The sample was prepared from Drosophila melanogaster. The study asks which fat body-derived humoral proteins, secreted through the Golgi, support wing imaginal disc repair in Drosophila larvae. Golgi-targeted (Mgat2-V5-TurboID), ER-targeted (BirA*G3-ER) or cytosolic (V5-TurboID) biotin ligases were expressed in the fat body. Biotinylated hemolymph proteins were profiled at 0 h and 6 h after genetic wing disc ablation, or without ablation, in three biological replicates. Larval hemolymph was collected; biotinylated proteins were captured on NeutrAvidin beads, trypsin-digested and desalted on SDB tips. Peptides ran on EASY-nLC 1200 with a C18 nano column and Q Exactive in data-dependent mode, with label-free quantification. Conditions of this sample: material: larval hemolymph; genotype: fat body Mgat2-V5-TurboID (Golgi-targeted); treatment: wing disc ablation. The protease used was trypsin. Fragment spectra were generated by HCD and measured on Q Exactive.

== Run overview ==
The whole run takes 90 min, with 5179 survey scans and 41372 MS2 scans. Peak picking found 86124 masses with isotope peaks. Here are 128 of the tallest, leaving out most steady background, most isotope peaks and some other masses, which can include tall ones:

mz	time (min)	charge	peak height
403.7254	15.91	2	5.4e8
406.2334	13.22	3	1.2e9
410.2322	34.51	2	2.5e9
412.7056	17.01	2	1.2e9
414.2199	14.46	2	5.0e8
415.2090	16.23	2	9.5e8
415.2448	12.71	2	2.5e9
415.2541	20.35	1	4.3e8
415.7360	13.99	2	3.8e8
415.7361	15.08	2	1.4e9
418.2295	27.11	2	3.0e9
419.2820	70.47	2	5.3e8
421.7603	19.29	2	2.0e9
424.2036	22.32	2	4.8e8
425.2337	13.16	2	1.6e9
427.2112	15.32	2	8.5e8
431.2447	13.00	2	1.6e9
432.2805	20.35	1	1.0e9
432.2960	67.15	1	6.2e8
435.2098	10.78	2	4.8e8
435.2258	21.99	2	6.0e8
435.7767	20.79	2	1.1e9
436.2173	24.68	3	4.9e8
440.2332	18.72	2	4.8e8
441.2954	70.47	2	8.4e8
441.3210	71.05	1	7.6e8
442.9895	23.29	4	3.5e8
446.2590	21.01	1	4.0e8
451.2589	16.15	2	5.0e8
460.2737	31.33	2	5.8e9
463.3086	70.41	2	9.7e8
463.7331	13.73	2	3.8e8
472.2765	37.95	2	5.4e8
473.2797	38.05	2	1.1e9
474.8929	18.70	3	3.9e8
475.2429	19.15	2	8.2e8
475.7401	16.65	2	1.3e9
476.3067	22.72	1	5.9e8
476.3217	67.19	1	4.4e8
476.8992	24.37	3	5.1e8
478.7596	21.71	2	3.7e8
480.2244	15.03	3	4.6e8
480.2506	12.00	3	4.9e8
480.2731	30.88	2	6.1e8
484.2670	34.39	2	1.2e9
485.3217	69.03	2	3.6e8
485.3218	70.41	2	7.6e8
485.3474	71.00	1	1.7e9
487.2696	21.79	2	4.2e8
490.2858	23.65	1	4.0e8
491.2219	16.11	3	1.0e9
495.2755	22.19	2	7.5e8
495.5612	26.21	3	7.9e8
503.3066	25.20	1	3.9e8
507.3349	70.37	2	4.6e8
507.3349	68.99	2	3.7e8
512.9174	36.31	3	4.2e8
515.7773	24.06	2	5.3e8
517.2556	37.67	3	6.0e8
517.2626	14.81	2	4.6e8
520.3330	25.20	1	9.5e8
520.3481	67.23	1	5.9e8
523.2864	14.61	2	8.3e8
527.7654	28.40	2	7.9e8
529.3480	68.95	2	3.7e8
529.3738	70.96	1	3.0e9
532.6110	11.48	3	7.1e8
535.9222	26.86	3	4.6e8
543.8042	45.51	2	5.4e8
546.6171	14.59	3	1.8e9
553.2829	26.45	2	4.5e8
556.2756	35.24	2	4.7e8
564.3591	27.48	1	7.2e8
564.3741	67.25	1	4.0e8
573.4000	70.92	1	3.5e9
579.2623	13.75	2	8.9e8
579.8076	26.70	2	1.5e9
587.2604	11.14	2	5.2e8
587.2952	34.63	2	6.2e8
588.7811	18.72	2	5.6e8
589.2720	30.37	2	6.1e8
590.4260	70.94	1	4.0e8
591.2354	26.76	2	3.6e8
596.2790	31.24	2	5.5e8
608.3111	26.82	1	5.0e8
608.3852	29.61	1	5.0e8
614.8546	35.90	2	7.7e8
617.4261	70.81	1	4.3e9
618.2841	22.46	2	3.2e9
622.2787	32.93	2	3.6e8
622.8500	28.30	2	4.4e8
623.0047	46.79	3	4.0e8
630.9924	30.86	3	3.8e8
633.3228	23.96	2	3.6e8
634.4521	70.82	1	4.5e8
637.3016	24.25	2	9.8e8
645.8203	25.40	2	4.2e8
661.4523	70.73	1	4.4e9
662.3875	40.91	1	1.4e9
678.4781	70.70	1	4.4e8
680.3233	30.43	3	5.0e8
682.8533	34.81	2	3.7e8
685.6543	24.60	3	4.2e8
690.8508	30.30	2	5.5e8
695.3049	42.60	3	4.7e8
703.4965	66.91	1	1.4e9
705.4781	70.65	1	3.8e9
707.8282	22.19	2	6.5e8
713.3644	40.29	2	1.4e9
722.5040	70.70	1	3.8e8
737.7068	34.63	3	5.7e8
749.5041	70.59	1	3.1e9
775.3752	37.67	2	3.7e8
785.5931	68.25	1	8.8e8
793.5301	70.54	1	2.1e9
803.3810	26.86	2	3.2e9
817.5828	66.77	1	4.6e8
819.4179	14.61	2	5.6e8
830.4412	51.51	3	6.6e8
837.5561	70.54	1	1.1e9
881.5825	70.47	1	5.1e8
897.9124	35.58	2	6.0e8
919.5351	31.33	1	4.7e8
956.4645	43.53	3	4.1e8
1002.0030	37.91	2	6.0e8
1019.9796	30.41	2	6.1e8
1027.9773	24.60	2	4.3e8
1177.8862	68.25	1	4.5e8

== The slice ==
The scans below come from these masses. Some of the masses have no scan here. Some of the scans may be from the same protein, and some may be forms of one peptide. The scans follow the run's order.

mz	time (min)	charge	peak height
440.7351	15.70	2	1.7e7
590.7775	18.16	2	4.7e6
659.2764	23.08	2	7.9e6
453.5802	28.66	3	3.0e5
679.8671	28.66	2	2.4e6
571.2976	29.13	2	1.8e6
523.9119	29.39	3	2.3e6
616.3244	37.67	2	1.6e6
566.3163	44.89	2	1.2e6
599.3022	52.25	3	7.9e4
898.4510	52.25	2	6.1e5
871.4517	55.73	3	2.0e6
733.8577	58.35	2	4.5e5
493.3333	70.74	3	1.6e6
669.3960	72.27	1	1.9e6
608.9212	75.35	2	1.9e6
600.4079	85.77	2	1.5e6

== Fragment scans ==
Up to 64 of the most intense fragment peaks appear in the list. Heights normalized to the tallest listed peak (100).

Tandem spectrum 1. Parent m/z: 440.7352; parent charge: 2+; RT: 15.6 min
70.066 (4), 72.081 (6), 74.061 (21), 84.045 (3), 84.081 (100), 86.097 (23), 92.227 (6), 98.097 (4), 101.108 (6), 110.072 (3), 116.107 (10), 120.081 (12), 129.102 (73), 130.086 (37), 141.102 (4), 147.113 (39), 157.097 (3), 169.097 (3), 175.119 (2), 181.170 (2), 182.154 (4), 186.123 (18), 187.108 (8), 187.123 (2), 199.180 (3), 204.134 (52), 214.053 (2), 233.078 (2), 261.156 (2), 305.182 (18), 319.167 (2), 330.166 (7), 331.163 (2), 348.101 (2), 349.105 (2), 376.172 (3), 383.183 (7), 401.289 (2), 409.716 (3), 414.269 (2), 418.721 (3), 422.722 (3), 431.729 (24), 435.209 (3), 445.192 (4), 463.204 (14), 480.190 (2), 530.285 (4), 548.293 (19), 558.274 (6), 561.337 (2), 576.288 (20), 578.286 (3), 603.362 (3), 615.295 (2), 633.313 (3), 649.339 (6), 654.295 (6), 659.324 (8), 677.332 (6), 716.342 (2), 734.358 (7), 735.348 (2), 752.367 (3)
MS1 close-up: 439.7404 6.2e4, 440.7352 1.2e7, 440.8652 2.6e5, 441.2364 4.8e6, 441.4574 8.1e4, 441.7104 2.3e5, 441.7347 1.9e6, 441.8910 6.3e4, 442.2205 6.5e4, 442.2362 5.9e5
ID: FLSMPTGK (confidence 50%)
Ion assignments:
mz,ion
147.113,y(1)
204.134,y(2)
305.182,y(3)
576.288,b(5)
677.332,b(6)
734.358,b(7)
129.102,y(1)-H2O
130.086,y(1)-NH3
186.123,y(2)-H2O
187.108,y(2)-NH3
558.274,b(5)-H2O
659.324,b(6)-H2O
716.342,b(7)-H2O
548.293,a(5)
649.339,a(6)
431.729,p-H2O²⁺
70.066,immonium P
74.061,immonium T
84.081,immonium K-NH3
86.097,immonium L/I
101.108,immonium K
120.081,immonium F

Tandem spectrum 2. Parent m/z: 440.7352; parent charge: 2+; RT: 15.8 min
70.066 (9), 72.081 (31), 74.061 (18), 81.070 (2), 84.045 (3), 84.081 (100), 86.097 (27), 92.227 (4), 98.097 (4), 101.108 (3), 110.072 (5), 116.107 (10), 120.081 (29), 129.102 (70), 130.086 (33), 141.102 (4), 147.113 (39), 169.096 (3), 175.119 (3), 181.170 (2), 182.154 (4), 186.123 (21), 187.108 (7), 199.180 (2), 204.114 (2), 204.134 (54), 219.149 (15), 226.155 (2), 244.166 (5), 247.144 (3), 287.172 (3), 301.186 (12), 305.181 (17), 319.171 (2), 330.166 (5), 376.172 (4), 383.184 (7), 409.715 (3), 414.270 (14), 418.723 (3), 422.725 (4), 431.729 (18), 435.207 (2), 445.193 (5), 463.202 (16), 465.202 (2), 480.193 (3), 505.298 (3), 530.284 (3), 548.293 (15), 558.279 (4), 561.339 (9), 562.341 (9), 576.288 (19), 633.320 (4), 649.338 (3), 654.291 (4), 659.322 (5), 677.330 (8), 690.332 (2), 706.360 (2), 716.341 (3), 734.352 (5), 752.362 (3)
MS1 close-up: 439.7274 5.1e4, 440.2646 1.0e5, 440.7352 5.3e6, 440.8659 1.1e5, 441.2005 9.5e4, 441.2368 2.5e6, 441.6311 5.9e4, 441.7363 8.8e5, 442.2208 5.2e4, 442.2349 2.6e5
ID: no peptide assigned

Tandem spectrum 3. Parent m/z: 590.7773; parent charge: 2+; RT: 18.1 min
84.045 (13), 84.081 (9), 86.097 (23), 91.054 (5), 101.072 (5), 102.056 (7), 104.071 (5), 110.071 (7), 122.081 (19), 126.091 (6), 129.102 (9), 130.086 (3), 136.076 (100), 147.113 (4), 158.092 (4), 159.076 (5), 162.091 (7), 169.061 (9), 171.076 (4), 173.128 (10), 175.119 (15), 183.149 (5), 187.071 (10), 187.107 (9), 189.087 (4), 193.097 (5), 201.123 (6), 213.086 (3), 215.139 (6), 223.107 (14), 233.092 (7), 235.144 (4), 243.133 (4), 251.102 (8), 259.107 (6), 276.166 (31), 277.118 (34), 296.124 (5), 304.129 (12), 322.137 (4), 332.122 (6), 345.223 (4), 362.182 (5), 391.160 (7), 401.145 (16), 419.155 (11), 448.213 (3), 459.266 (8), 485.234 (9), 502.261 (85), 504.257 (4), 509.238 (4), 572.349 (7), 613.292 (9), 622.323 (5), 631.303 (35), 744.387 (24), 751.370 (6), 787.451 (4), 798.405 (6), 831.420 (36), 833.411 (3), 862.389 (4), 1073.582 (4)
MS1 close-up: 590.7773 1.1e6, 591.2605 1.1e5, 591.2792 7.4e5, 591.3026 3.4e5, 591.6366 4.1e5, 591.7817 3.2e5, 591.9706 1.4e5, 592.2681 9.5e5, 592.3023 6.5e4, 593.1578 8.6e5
ID: EGYSLEPETR (confidence 99%)
Ion assignments:
mz,ion
175.119,y(1)
276.166,y(2)
502.261,y(4)
631.303,y(5)
744.387,y(6)
831.420,y(7)
187.071,b(2)
158.092,y(1)-NH3
485.234,y(4)-NH3
613.292,y(5)-H2O
169.061,b(2)-H2O
332.122,b(3)-H2O
419.155,b(4)-H2O
102.056,a(1)
159.076,a(2)
322.137,a(3)
173.128,internal-SL-CO
201.123,internal-SL
215.139,internal-LE-CO
223.107,internal-YS-CO
233.092,internal-YS-H2O
243.133,internal-LE
251.102,internal-YS
84.045,immonium E-H2O
86.097,immonium L/I
136.076,immonium Y

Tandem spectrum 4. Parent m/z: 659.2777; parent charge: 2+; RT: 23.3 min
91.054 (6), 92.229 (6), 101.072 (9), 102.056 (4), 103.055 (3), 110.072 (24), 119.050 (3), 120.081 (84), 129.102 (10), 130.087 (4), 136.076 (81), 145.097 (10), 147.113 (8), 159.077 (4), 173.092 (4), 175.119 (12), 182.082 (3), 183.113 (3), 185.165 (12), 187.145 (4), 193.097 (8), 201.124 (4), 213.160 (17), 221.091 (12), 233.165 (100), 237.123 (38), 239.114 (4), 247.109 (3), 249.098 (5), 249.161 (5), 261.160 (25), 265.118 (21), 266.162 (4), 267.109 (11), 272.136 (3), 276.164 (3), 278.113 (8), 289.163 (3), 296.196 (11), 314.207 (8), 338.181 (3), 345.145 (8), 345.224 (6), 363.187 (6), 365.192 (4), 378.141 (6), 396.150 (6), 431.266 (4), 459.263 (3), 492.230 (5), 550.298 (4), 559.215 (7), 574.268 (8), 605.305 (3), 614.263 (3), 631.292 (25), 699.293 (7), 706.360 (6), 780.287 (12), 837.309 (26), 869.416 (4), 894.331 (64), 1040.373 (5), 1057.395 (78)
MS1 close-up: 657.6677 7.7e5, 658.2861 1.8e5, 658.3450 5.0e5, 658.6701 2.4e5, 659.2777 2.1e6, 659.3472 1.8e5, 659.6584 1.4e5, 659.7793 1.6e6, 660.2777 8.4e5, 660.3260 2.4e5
ID: FIYGGC[+45.9877]GGNNNR (confidence 90%)
Ion assignments:
mz,ion
175.119,y(1)
289.163,y(2)
574.268,y(5)
631.292,y(6)
780.287,y(7)
837.309,y(8)
894.331,y(9)
1057.395,y(10)
261.160,b(2)
272.136,y(2)-NH3
614.263,y(6)-NH3
1040.373,y(10)-NH3
233.165,a(2)
193.097,internal-YG-CO
221.091,internal-YG
278.113,internal-YGG
120.081,immonium F
136.076,immonium Y

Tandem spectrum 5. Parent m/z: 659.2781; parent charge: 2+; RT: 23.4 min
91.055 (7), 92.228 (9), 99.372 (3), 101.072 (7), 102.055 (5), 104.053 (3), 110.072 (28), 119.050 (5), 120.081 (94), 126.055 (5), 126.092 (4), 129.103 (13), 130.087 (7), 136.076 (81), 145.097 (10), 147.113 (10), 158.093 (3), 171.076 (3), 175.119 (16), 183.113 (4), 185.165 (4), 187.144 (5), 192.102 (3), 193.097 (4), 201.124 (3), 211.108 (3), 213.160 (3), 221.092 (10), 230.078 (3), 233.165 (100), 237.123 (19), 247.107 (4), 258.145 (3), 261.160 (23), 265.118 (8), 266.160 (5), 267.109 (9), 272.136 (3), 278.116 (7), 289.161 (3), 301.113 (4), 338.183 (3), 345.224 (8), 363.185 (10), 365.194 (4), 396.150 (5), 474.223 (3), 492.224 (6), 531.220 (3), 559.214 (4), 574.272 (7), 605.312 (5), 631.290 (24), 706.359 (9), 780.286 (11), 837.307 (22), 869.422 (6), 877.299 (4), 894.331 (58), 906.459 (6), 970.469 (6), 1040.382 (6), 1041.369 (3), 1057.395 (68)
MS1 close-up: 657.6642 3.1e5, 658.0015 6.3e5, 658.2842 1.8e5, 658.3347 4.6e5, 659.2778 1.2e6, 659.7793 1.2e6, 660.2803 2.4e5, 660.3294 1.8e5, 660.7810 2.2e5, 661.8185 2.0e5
Same precursor as scan 4 and at about the same time. Recurring here: scan 4's y(1), y(2), y(5), y(6), y(7), y(8), y(9) and y(10).
ID: FIYGGC[+45.9877]GGNNNR (confidence 90%)
Ion assignments:
mz,ion
175.119,y(1)
289.161,y(2)
574.272,y(5)
631.290,y(6)
780.286,y(7)
837.307,y(8)
894.331,y(9)
1057.395,y(10)
261.160,b(2)
158.093,y(1)-NH3
272.136,y(2)-NH3
877.299,y(9)-NH3
233.165,a(2)
193.097,internal-YG-CO
221.092,internal-YG
278.116,internal-YGG
120.081,immonium F
136.076,immonium Y

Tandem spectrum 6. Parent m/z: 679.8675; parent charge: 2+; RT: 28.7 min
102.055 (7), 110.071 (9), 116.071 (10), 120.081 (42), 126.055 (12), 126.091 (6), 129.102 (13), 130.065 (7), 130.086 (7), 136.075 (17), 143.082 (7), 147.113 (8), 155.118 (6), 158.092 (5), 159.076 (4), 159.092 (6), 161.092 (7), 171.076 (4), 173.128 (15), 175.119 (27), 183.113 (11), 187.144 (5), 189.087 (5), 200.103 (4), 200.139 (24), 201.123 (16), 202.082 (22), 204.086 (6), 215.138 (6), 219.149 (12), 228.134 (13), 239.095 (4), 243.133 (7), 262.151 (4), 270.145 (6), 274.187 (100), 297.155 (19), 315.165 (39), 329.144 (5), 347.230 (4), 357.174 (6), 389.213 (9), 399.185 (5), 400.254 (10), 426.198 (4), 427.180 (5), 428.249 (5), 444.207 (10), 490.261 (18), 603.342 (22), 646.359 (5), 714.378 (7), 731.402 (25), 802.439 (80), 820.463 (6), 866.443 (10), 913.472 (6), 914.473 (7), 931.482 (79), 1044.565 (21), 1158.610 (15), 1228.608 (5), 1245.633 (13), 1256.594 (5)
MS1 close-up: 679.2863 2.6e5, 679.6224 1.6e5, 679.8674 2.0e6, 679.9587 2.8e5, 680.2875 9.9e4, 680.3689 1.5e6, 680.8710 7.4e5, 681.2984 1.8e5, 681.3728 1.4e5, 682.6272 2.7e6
ID: QVSELRDEIAAK (confidence 90%)
Ion assignments:
mz,ion
147.113,y(1)
802.439,y(7)
1044.565,y(9)
228.134,b(2)
315.165,b(3)
444.207,b(4)
129.102,y(1)-H2O
130.086,y(1)-NH3
201.123,y(2)-NH3
297.155,b(3)-H2O
426.198,b(4)-H2O
427.180,b(4)-NH3
200.139,a(2)
102.055,immonium E

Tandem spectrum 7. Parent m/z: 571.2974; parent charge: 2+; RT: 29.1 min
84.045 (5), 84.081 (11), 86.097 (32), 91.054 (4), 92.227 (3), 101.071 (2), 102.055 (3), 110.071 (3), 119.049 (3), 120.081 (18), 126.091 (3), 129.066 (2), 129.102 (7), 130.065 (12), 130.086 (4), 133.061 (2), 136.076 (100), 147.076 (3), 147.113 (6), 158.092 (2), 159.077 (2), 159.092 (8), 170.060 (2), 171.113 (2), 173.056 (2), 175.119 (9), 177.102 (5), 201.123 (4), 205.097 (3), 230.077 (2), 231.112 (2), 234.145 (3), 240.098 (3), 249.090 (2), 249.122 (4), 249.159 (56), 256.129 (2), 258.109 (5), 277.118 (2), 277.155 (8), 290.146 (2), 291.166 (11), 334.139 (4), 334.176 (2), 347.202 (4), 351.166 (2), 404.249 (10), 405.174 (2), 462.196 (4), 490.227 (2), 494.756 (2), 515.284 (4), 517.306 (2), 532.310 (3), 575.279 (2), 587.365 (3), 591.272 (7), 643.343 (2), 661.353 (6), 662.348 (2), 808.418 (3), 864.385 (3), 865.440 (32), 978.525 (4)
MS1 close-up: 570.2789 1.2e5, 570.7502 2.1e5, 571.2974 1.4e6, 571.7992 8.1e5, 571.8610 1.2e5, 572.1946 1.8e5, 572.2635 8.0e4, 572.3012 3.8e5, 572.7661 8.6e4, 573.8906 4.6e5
ID: YLGFEQIGSK (confidence 99%)
Ion assignments:
mz,ion
147.113,y(1)
234.145,y(2)
291.166,y(3)
404.249,y(4)
532.310,y(5)
661.353,y(6)
808.418,y(7)
865.440,y(8)
978.525,y(9)
277.155,b(2)
334.176,b(3)
129.102,y(1)-H2O
130.086,y(1)-NH3
515.284,y(5)-NH3
643.343,y(6)-H2O
249.159,a(2)
171.113,internal-LG
177.102,internal-GF-CO
205.097,internal-GF
240.098,internal-EQ-H2O
249.122,internal-FE-CO
258.109,internal-EQ
277.118,internal-FE
334.139,internal-GFE
405.174,internal-FEQ
462.196,internal-GFEQ
84.045,immonium E-H2O
84.081,immonium K-NH3
86.097,immonium L/I
101.071,immonium Q
102.055,immonium E
120.081,immonium F
136.076,immonium Y

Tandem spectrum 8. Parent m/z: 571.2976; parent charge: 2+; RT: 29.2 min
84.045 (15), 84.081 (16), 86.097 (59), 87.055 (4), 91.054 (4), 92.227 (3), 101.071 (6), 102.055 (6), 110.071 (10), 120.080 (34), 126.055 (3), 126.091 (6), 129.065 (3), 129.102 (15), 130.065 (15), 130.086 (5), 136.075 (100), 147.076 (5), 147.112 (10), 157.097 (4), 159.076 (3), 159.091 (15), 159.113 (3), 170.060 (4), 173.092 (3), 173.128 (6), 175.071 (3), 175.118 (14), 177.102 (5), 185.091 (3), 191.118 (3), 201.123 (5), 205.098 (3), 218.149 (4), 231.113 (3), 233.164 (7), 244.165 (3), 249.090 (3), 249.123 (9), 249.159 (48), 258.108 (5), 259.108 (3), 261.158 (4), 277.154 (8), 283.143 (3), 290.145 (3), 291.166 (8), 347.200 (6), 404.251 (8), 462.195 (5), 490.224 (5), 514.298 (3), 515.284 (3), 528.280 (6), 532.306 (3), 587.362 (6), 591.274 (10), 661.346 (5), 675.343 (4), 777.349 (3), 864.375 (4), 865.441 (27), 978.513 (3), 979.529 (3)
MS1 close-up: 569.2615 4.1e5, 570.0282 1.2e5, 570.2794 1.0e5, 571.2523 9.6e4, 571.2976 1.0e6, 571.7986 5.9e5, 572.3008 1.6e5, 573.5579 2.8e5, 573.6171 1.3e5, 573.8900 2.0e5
Same precursor as scan 7 and at about the same time. The peaks in common include scan 7's b(2), y(1), y(3), y(4), y(5), y(6), y(8) and y(9).
ID: YLGFEQIGSK (confidence 99%)
Ion assignments:
mz,ion
147.112,y(1)
291.166,y(3)
404.251,y(4)
532.306,y(5)
661.346,y(6)
865.441,y(8)
978.513,y(9)
277.154,b(2)
129.102,y(1)-H2O
130.086,y(1)-NH3
514.298,y(5)-H2O
515.284,y(5)-NH3
249.159,a(2)
177.102,internal-GF-CO
205.098,internal-GF
258.108,internal-EQ
462.195,internal-GFEQ
84.045,immonium E-H2O
84.081,immonium K-NH3
86.097,immonium L/I
101.071,immonium Q
102.055,immonium E
120.080,immonium F
136.075,immonium Y

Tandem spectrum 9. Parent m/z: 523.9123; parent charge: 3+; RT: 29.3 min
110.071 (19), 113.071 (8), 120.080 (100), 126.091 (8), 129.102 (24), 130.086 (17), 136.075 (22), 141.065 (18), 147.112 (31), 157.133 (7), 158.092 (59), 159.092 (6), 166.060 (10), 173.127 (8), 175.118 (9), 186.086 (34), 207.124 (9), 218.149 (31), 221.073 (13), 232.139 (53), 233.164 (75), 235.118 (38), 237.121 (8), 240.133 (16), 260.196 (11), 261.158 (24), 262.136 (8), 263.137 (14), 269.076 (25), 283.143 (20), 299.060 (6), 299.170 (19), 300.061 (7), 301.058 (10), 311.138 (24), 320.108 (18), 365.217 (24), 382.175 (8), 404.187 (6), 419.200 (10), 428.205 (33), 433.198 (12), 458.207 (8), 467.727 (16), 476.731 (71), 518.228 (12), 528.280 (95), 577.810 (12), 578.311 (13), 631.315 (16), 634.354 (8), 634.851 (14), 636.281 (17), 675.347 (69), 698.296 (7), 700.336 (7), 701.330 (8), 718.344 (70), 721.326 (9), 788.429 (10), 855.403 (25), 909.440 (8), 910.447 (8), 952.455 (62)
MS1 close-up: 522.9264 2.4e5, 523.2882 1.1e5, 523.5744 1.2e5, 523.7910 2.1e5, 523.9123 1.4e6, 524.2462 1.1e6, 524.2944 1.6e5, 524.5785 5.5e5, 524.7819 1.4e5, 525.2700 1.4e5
ID: NAIC[+45.9877]GLPHSLNGDGR (confidence 90%)
Ion assignments:
mz,ion
175.118,y(1)
232.139,y(2)
404.187,y(4)
518.228,y(5)
631.315,y(6)
718.344,y(7)
855.403,y(8)
428.205,y(8)²⁺
952.455,y(9)
476.731,y(9)²⁺
636.281,y(12)²⁺
186.086,b(2)
299.170,b(3)
700.336,y(7)-H2O
419.200,y(8)-H2O²⁺
467.727,y(9)-H2O²⁺
698.296,b(7)-NH3
158.092,a(2)
320.108,internal-IC[+45.9877]G
110.071,immonium H

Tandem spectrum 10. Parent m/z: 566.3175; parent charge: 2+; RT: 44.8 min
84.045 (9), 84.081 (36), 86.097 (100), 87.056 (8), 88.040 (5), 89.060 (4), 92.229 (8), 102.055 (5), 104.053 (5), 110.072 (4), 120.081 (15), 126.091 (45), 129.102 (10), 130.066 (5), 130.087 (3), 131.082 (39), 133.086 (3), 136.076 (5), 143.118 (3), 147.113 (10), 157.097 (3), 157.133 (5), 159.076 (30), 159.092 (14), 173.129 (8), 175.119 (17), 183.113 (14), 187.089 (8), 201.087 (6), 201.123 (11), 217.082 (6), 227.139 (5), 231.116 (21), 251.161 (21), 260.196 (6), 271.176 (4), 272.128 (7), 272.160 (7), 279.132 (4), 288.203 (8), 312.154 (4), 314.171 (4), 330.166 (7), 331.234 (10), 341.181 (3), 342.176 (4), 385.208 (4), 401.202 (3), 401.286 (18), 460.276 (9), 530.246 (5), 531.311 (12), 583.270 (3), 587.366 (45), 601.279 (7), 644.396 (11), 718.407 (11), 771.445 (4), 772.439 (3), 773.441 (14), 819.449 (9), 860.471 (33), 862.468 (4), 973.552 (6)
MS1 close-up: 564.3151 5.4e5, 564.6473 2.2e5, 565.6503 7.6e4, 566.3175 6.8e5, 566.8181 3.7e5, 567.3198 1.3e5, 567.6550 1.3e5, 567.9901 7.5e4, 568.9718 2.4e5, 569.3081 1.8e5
ID: SALSELAEALK (confidence 99%)
Ion assignments:
mz,ion
147.113,y(1)
260.196,y(2)
331.234,y(3)
460.276,y(4)
531.311,y(5)
644.396,y(6)
773.441,y(7)
860.471,y(8)
973.552,y(9)
159.076,b(2)
272.160,b(3)
129.102,y(1)-H2O
130.087,y(1)-NH3
341.181,b(4)-H2O
131.082,a(2)
312.154,internal-LSE-H2O
314.171,internal-ELA
330.166,internal-LSE
385.208,internal-LAEA
401.202,internal-ALSE
84.045,immonium E-H2O
84.081,immonium K-NH3
86.097,immonium L/I
102.055,immonium E

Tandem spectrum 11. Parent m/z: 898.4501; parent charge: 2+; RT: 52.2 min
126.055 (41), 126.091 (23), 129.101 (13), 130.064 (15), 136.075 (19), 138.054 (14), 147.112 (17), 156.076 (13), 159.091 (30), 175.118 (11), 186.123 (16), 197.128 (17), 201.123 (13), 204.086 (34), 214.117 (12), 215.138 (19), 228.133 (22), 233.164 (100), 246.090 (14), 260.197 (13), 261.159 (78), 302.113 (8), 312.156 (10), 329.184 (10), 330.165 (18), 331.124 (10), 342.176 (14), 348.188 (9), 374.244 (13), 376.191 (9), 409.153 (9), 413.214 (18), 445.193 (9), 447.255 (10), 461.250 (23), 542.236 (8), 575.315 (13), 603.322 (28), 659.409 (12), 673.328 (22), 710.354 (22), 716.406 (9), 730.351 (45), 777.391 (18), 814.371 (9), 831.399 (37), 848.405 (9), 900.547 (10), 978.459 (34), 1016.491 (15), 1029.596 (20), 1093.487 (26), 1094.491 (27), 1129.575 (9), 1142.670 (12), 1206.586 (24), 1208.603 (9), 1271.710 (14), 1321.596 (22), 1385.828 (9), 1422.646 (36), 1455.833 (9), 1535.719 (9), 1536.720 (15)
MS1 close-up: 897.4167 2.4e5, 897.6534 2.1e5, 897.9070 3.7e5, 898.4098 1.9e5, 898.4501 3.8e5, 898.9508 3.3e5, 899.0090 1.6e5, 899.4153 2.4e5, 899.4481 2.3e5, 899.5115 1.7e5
ID: FLLTDLDFTGPDWQK (confidence 99%)
Ion assignments:
mz,ion
147.112,y(1)
461.250,y(3)
673.328,y(5)
730.351,y(6)
831.399,y(7)
978.459,y(8)
1093.487,y(9)
1206.586,y(10)
1321.596,y(11)
1422.646,y(12)
1535.719,y(13)
261.159,b(2)
374.244,b(3)
129.101,y(1)-H2O
814.371,y(7)-NH3
233.164,a(2)
197.128,internal-LT-H2O
215.138,internal-LT
302.113,internal-DW
312.156,internal-LTD-H2O
330.165,internal-LTD
445.193,internal-TDLD
159.091,immonium W
1094.491,y(9) M+1
1536.720,y(13) M+1

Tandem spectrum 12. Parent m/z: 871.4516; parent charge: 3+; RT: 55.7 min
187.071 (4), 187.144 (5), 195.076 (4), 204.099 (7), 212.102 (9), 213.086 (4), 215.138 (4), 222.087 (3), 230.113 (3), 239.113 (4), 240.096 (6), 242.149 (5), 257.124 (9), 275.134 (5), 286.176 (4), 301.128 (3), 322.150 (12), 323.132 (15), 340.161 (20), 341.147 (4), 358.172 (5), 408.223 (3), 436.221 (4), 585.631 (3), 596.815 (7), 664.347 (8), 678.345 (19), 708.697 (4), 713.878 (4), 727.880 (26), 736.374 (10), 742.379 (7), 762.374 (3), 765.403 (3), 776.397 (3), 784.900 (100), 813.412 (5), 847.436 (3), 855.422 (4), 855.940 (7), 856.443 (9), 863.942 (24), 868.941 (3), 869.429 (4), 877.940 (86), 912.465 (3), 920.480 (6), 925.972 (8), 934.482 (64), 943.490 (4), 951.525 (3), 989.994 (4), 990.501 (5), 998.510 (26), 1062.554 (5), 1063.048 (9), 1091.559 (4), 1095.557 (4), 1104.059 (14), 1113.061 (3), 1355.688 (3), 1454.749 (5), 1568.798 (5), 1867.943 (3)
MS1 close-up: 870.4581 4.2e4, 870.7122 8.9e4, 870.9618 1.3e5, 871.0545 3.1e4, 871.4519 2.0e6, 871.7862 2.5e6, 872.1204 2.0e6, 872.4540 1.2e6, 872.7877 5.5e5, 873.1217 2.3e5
ID: none found

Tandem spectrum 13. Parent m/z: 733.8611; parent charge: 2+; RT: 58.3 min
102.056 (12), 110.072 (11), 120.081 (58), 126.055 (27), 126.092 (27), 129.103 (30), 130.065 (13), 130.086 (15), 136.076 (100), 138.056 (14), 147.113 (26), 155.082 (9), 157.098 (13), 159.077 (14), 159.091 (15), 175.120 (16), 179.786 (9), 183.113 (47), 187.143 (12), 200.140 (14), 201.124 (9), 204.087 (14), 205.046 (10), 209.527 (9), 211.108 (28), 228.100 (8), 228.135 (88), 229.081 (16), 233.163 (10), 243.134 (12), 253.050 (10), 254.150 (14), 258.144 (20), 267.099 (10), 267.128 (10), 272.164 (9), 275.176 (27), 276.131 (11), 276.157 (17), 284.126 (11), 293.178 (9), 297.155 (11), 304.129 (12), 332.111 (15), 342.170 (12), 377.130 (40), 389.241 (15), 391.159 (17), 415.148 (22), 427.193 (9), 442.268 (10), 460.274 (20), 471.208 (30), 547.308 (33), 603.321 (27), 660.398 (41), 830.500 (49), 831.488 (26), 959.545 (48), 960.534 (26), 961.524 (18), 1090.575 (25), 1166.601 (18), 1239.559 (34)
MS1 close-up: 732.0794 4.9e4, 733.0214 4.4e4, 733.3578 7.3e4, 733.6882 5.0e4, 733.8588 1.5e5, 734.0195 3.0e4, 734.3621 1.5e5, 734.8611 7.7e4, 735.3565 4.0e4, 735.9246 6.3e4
ID: LNC[+45.9877]MEGILSALEK (confidence 90%)
Ion assignments:
mz,ion
147.113,y(1)
276.157,y(2)
389.241,y(3)
460.274,y(4)
547.308,y(5)
660.398,y(6)
830.500,y(8)
959.545,y(9)
1090.575,y(10)
1239.559,y(11)
228.135,b(2)
377.130,b(3)
129.103,y(1)-H2O
130.086,y(1)-NH3
258.144,y(2)-H2O
442.268,y(4)-H2O
211.108,b(2)-NH3
200.140,a(2)
102.056,immonium E

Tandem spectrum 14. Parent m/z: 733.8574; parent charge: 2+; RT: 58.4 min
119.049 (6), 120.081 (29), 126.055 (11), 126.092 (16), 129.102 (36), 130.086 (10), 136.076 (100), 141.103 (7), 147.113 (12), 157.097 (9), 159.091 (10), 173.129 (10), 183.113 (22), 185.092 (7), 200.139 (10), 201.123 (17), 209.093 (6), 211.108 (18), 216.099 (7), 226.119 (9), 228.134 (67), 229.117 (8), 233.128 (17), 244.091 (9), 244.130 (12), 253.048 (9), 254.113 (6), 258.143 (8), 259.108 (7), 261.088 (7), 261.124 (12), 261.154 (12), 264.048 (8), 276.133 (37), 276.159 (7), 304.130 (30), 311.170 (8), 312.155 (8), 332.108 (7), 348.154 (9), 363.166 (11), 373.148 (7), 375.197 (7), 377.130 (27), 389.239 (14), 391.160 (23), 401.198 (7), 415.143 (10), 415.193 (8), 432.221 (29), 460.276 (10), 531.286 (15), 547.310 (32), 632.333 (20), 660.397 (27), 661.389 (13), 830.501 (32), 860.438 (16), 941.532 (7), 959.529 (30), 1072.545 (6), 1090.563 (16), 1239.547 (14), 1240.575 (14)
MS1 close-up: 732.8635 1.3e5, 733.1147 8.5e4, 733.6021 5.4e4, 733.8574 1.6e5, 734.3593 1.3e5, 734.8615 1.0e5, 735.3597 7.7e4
The same precursor as scan 13 and at about the same time. Shared peaks include scan 13's y(2), y(3), y(4), y(5), y(6), y(8), y(9) and y(10).
ID: LNC[+45.9877]MEGILSALEK (confidence 90%)
Ion assignments:
mz,ion
147.113,y(1)
276.159,y(2)
389.239,y(3)
460.276,y(4)
547.310,y(5)
660.397,y(6)
830.501,y(8)
959.529,y(9)
1090.563,y(10)
228.134,b(2)
377.130,b(3)
129.102,y(1)-H2O
130.086,y(1)-NH3
258.143,y(2)-H2O
941.532,y(9)-H2O
211.108,b(2)-NH3
200.139,a(2)

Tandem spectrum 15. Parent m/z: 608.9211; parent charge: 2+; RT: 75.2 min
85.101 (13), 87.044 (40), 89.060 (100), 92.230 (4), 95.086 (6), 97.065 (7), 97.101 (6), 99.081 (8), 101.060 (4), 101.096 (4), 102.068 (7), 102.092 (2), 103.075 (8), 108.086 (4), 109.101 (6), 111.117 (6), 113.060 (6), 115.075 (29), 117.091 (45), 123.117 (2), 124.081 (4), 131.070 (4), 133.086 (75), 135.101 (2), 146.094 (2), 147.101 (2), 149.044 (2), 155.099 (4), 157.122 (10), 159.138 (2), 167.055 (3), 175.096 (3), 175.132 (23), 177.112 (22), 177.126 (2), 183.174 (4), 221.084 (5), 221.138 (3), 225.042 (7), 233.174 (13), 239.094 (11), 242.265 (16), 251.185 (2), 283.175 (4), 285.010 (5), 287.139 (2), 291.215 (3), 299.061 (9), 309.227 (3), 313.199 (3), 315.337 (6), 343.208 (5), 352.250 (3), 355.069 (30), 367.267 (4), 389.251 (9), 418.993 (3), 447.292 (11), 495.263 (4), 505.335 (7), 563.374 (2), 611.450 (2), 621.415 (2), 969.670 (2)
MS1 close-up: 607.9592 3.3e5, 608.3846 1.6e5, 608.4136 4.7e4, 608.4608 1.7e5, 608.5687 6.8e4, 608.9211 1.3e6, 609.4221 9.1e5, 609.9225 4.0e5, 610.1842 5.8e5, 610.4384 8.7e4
ID: no peptide assigned

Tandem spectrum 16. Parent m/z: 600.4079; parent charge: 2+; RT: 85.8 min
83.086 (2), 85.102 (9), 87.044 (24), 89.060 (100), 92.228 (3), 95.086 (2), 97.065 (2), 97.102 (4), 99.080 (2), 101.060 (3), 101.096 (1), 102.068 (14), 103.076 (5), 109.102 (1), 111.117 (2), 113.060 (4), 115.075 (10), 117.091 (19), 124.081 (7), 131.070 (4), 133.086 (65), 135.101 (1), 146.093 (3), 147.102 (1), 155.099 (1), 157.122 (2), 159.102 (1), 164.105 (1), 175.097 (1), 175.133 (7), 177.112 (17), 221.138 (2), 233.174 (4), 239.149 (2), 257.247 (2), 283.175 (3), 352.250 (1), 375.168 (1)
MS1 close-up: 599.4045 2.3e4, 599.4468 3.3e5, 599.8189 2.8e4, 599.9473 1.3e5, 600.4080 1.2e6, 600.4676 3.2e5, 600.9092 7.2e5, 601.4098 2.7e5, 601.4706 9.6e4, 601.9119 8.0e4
ID: unidentified

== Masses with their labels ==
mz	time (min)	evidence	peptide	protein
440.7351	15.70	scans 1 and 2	FLSMPTGK (only a guess)	lectin-22C, if the peptide is right
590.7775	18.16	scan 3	EGYSLEPETR	NimB2
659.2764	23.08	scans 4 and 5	FIYGGC[+45.9877]GGNNNR	RH15675p (Q9VQT7)
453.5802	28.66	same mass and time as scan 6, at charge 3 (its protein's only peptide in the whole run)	QVSELRDEIAAK	Khc (rests on one peptide)
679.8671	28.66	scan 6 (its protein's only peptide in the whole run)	QVSELRDEIAAK	Khc (rests on one peptide)
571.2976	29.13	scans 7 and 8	YLGFEQIGSK	lectin-22C
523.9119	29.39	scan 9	NAIC[+45.9877]GLPHSLNGDGR	RH15675p (Q9VQT7)
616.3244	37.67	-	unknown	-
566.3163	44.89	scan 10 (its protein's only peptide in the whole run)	SALSELAEALK	RH61722p (Q9W4V3) (rests on one peptide)
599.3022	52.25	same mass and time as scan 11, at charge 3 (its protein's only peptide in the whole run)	FLLTDLDFTGPDWQK	CREG (rests on one peptide)
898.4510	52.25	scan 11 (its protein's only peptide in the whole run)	FLLTDLDFTGPDWQK	CREG (rests on one peptide)
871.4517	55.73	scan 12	unknown	-
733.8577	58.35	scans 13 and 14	LNC[+45.9877]MEGILSALEK	lectin-22C
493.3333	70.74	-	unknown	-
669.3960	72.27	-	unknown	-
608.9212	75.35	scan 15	unknown	-
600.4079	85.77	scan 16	unknown	-

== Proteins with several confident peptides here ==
- Scans 4, 5 and 9: 2 peptides of RH15675p (Dmel\CG16713, Q9VQT7). These scans cover residues 22-36 and 58-69 of its 82 residues.
- Scans 7, 8, 13 and 14: 2 peptides of Lectin-22C (lectin-22C, B7YZU7). These scans cover residues 113-125 and 136-145 of its 263 residues. Scan 1 may belong here too.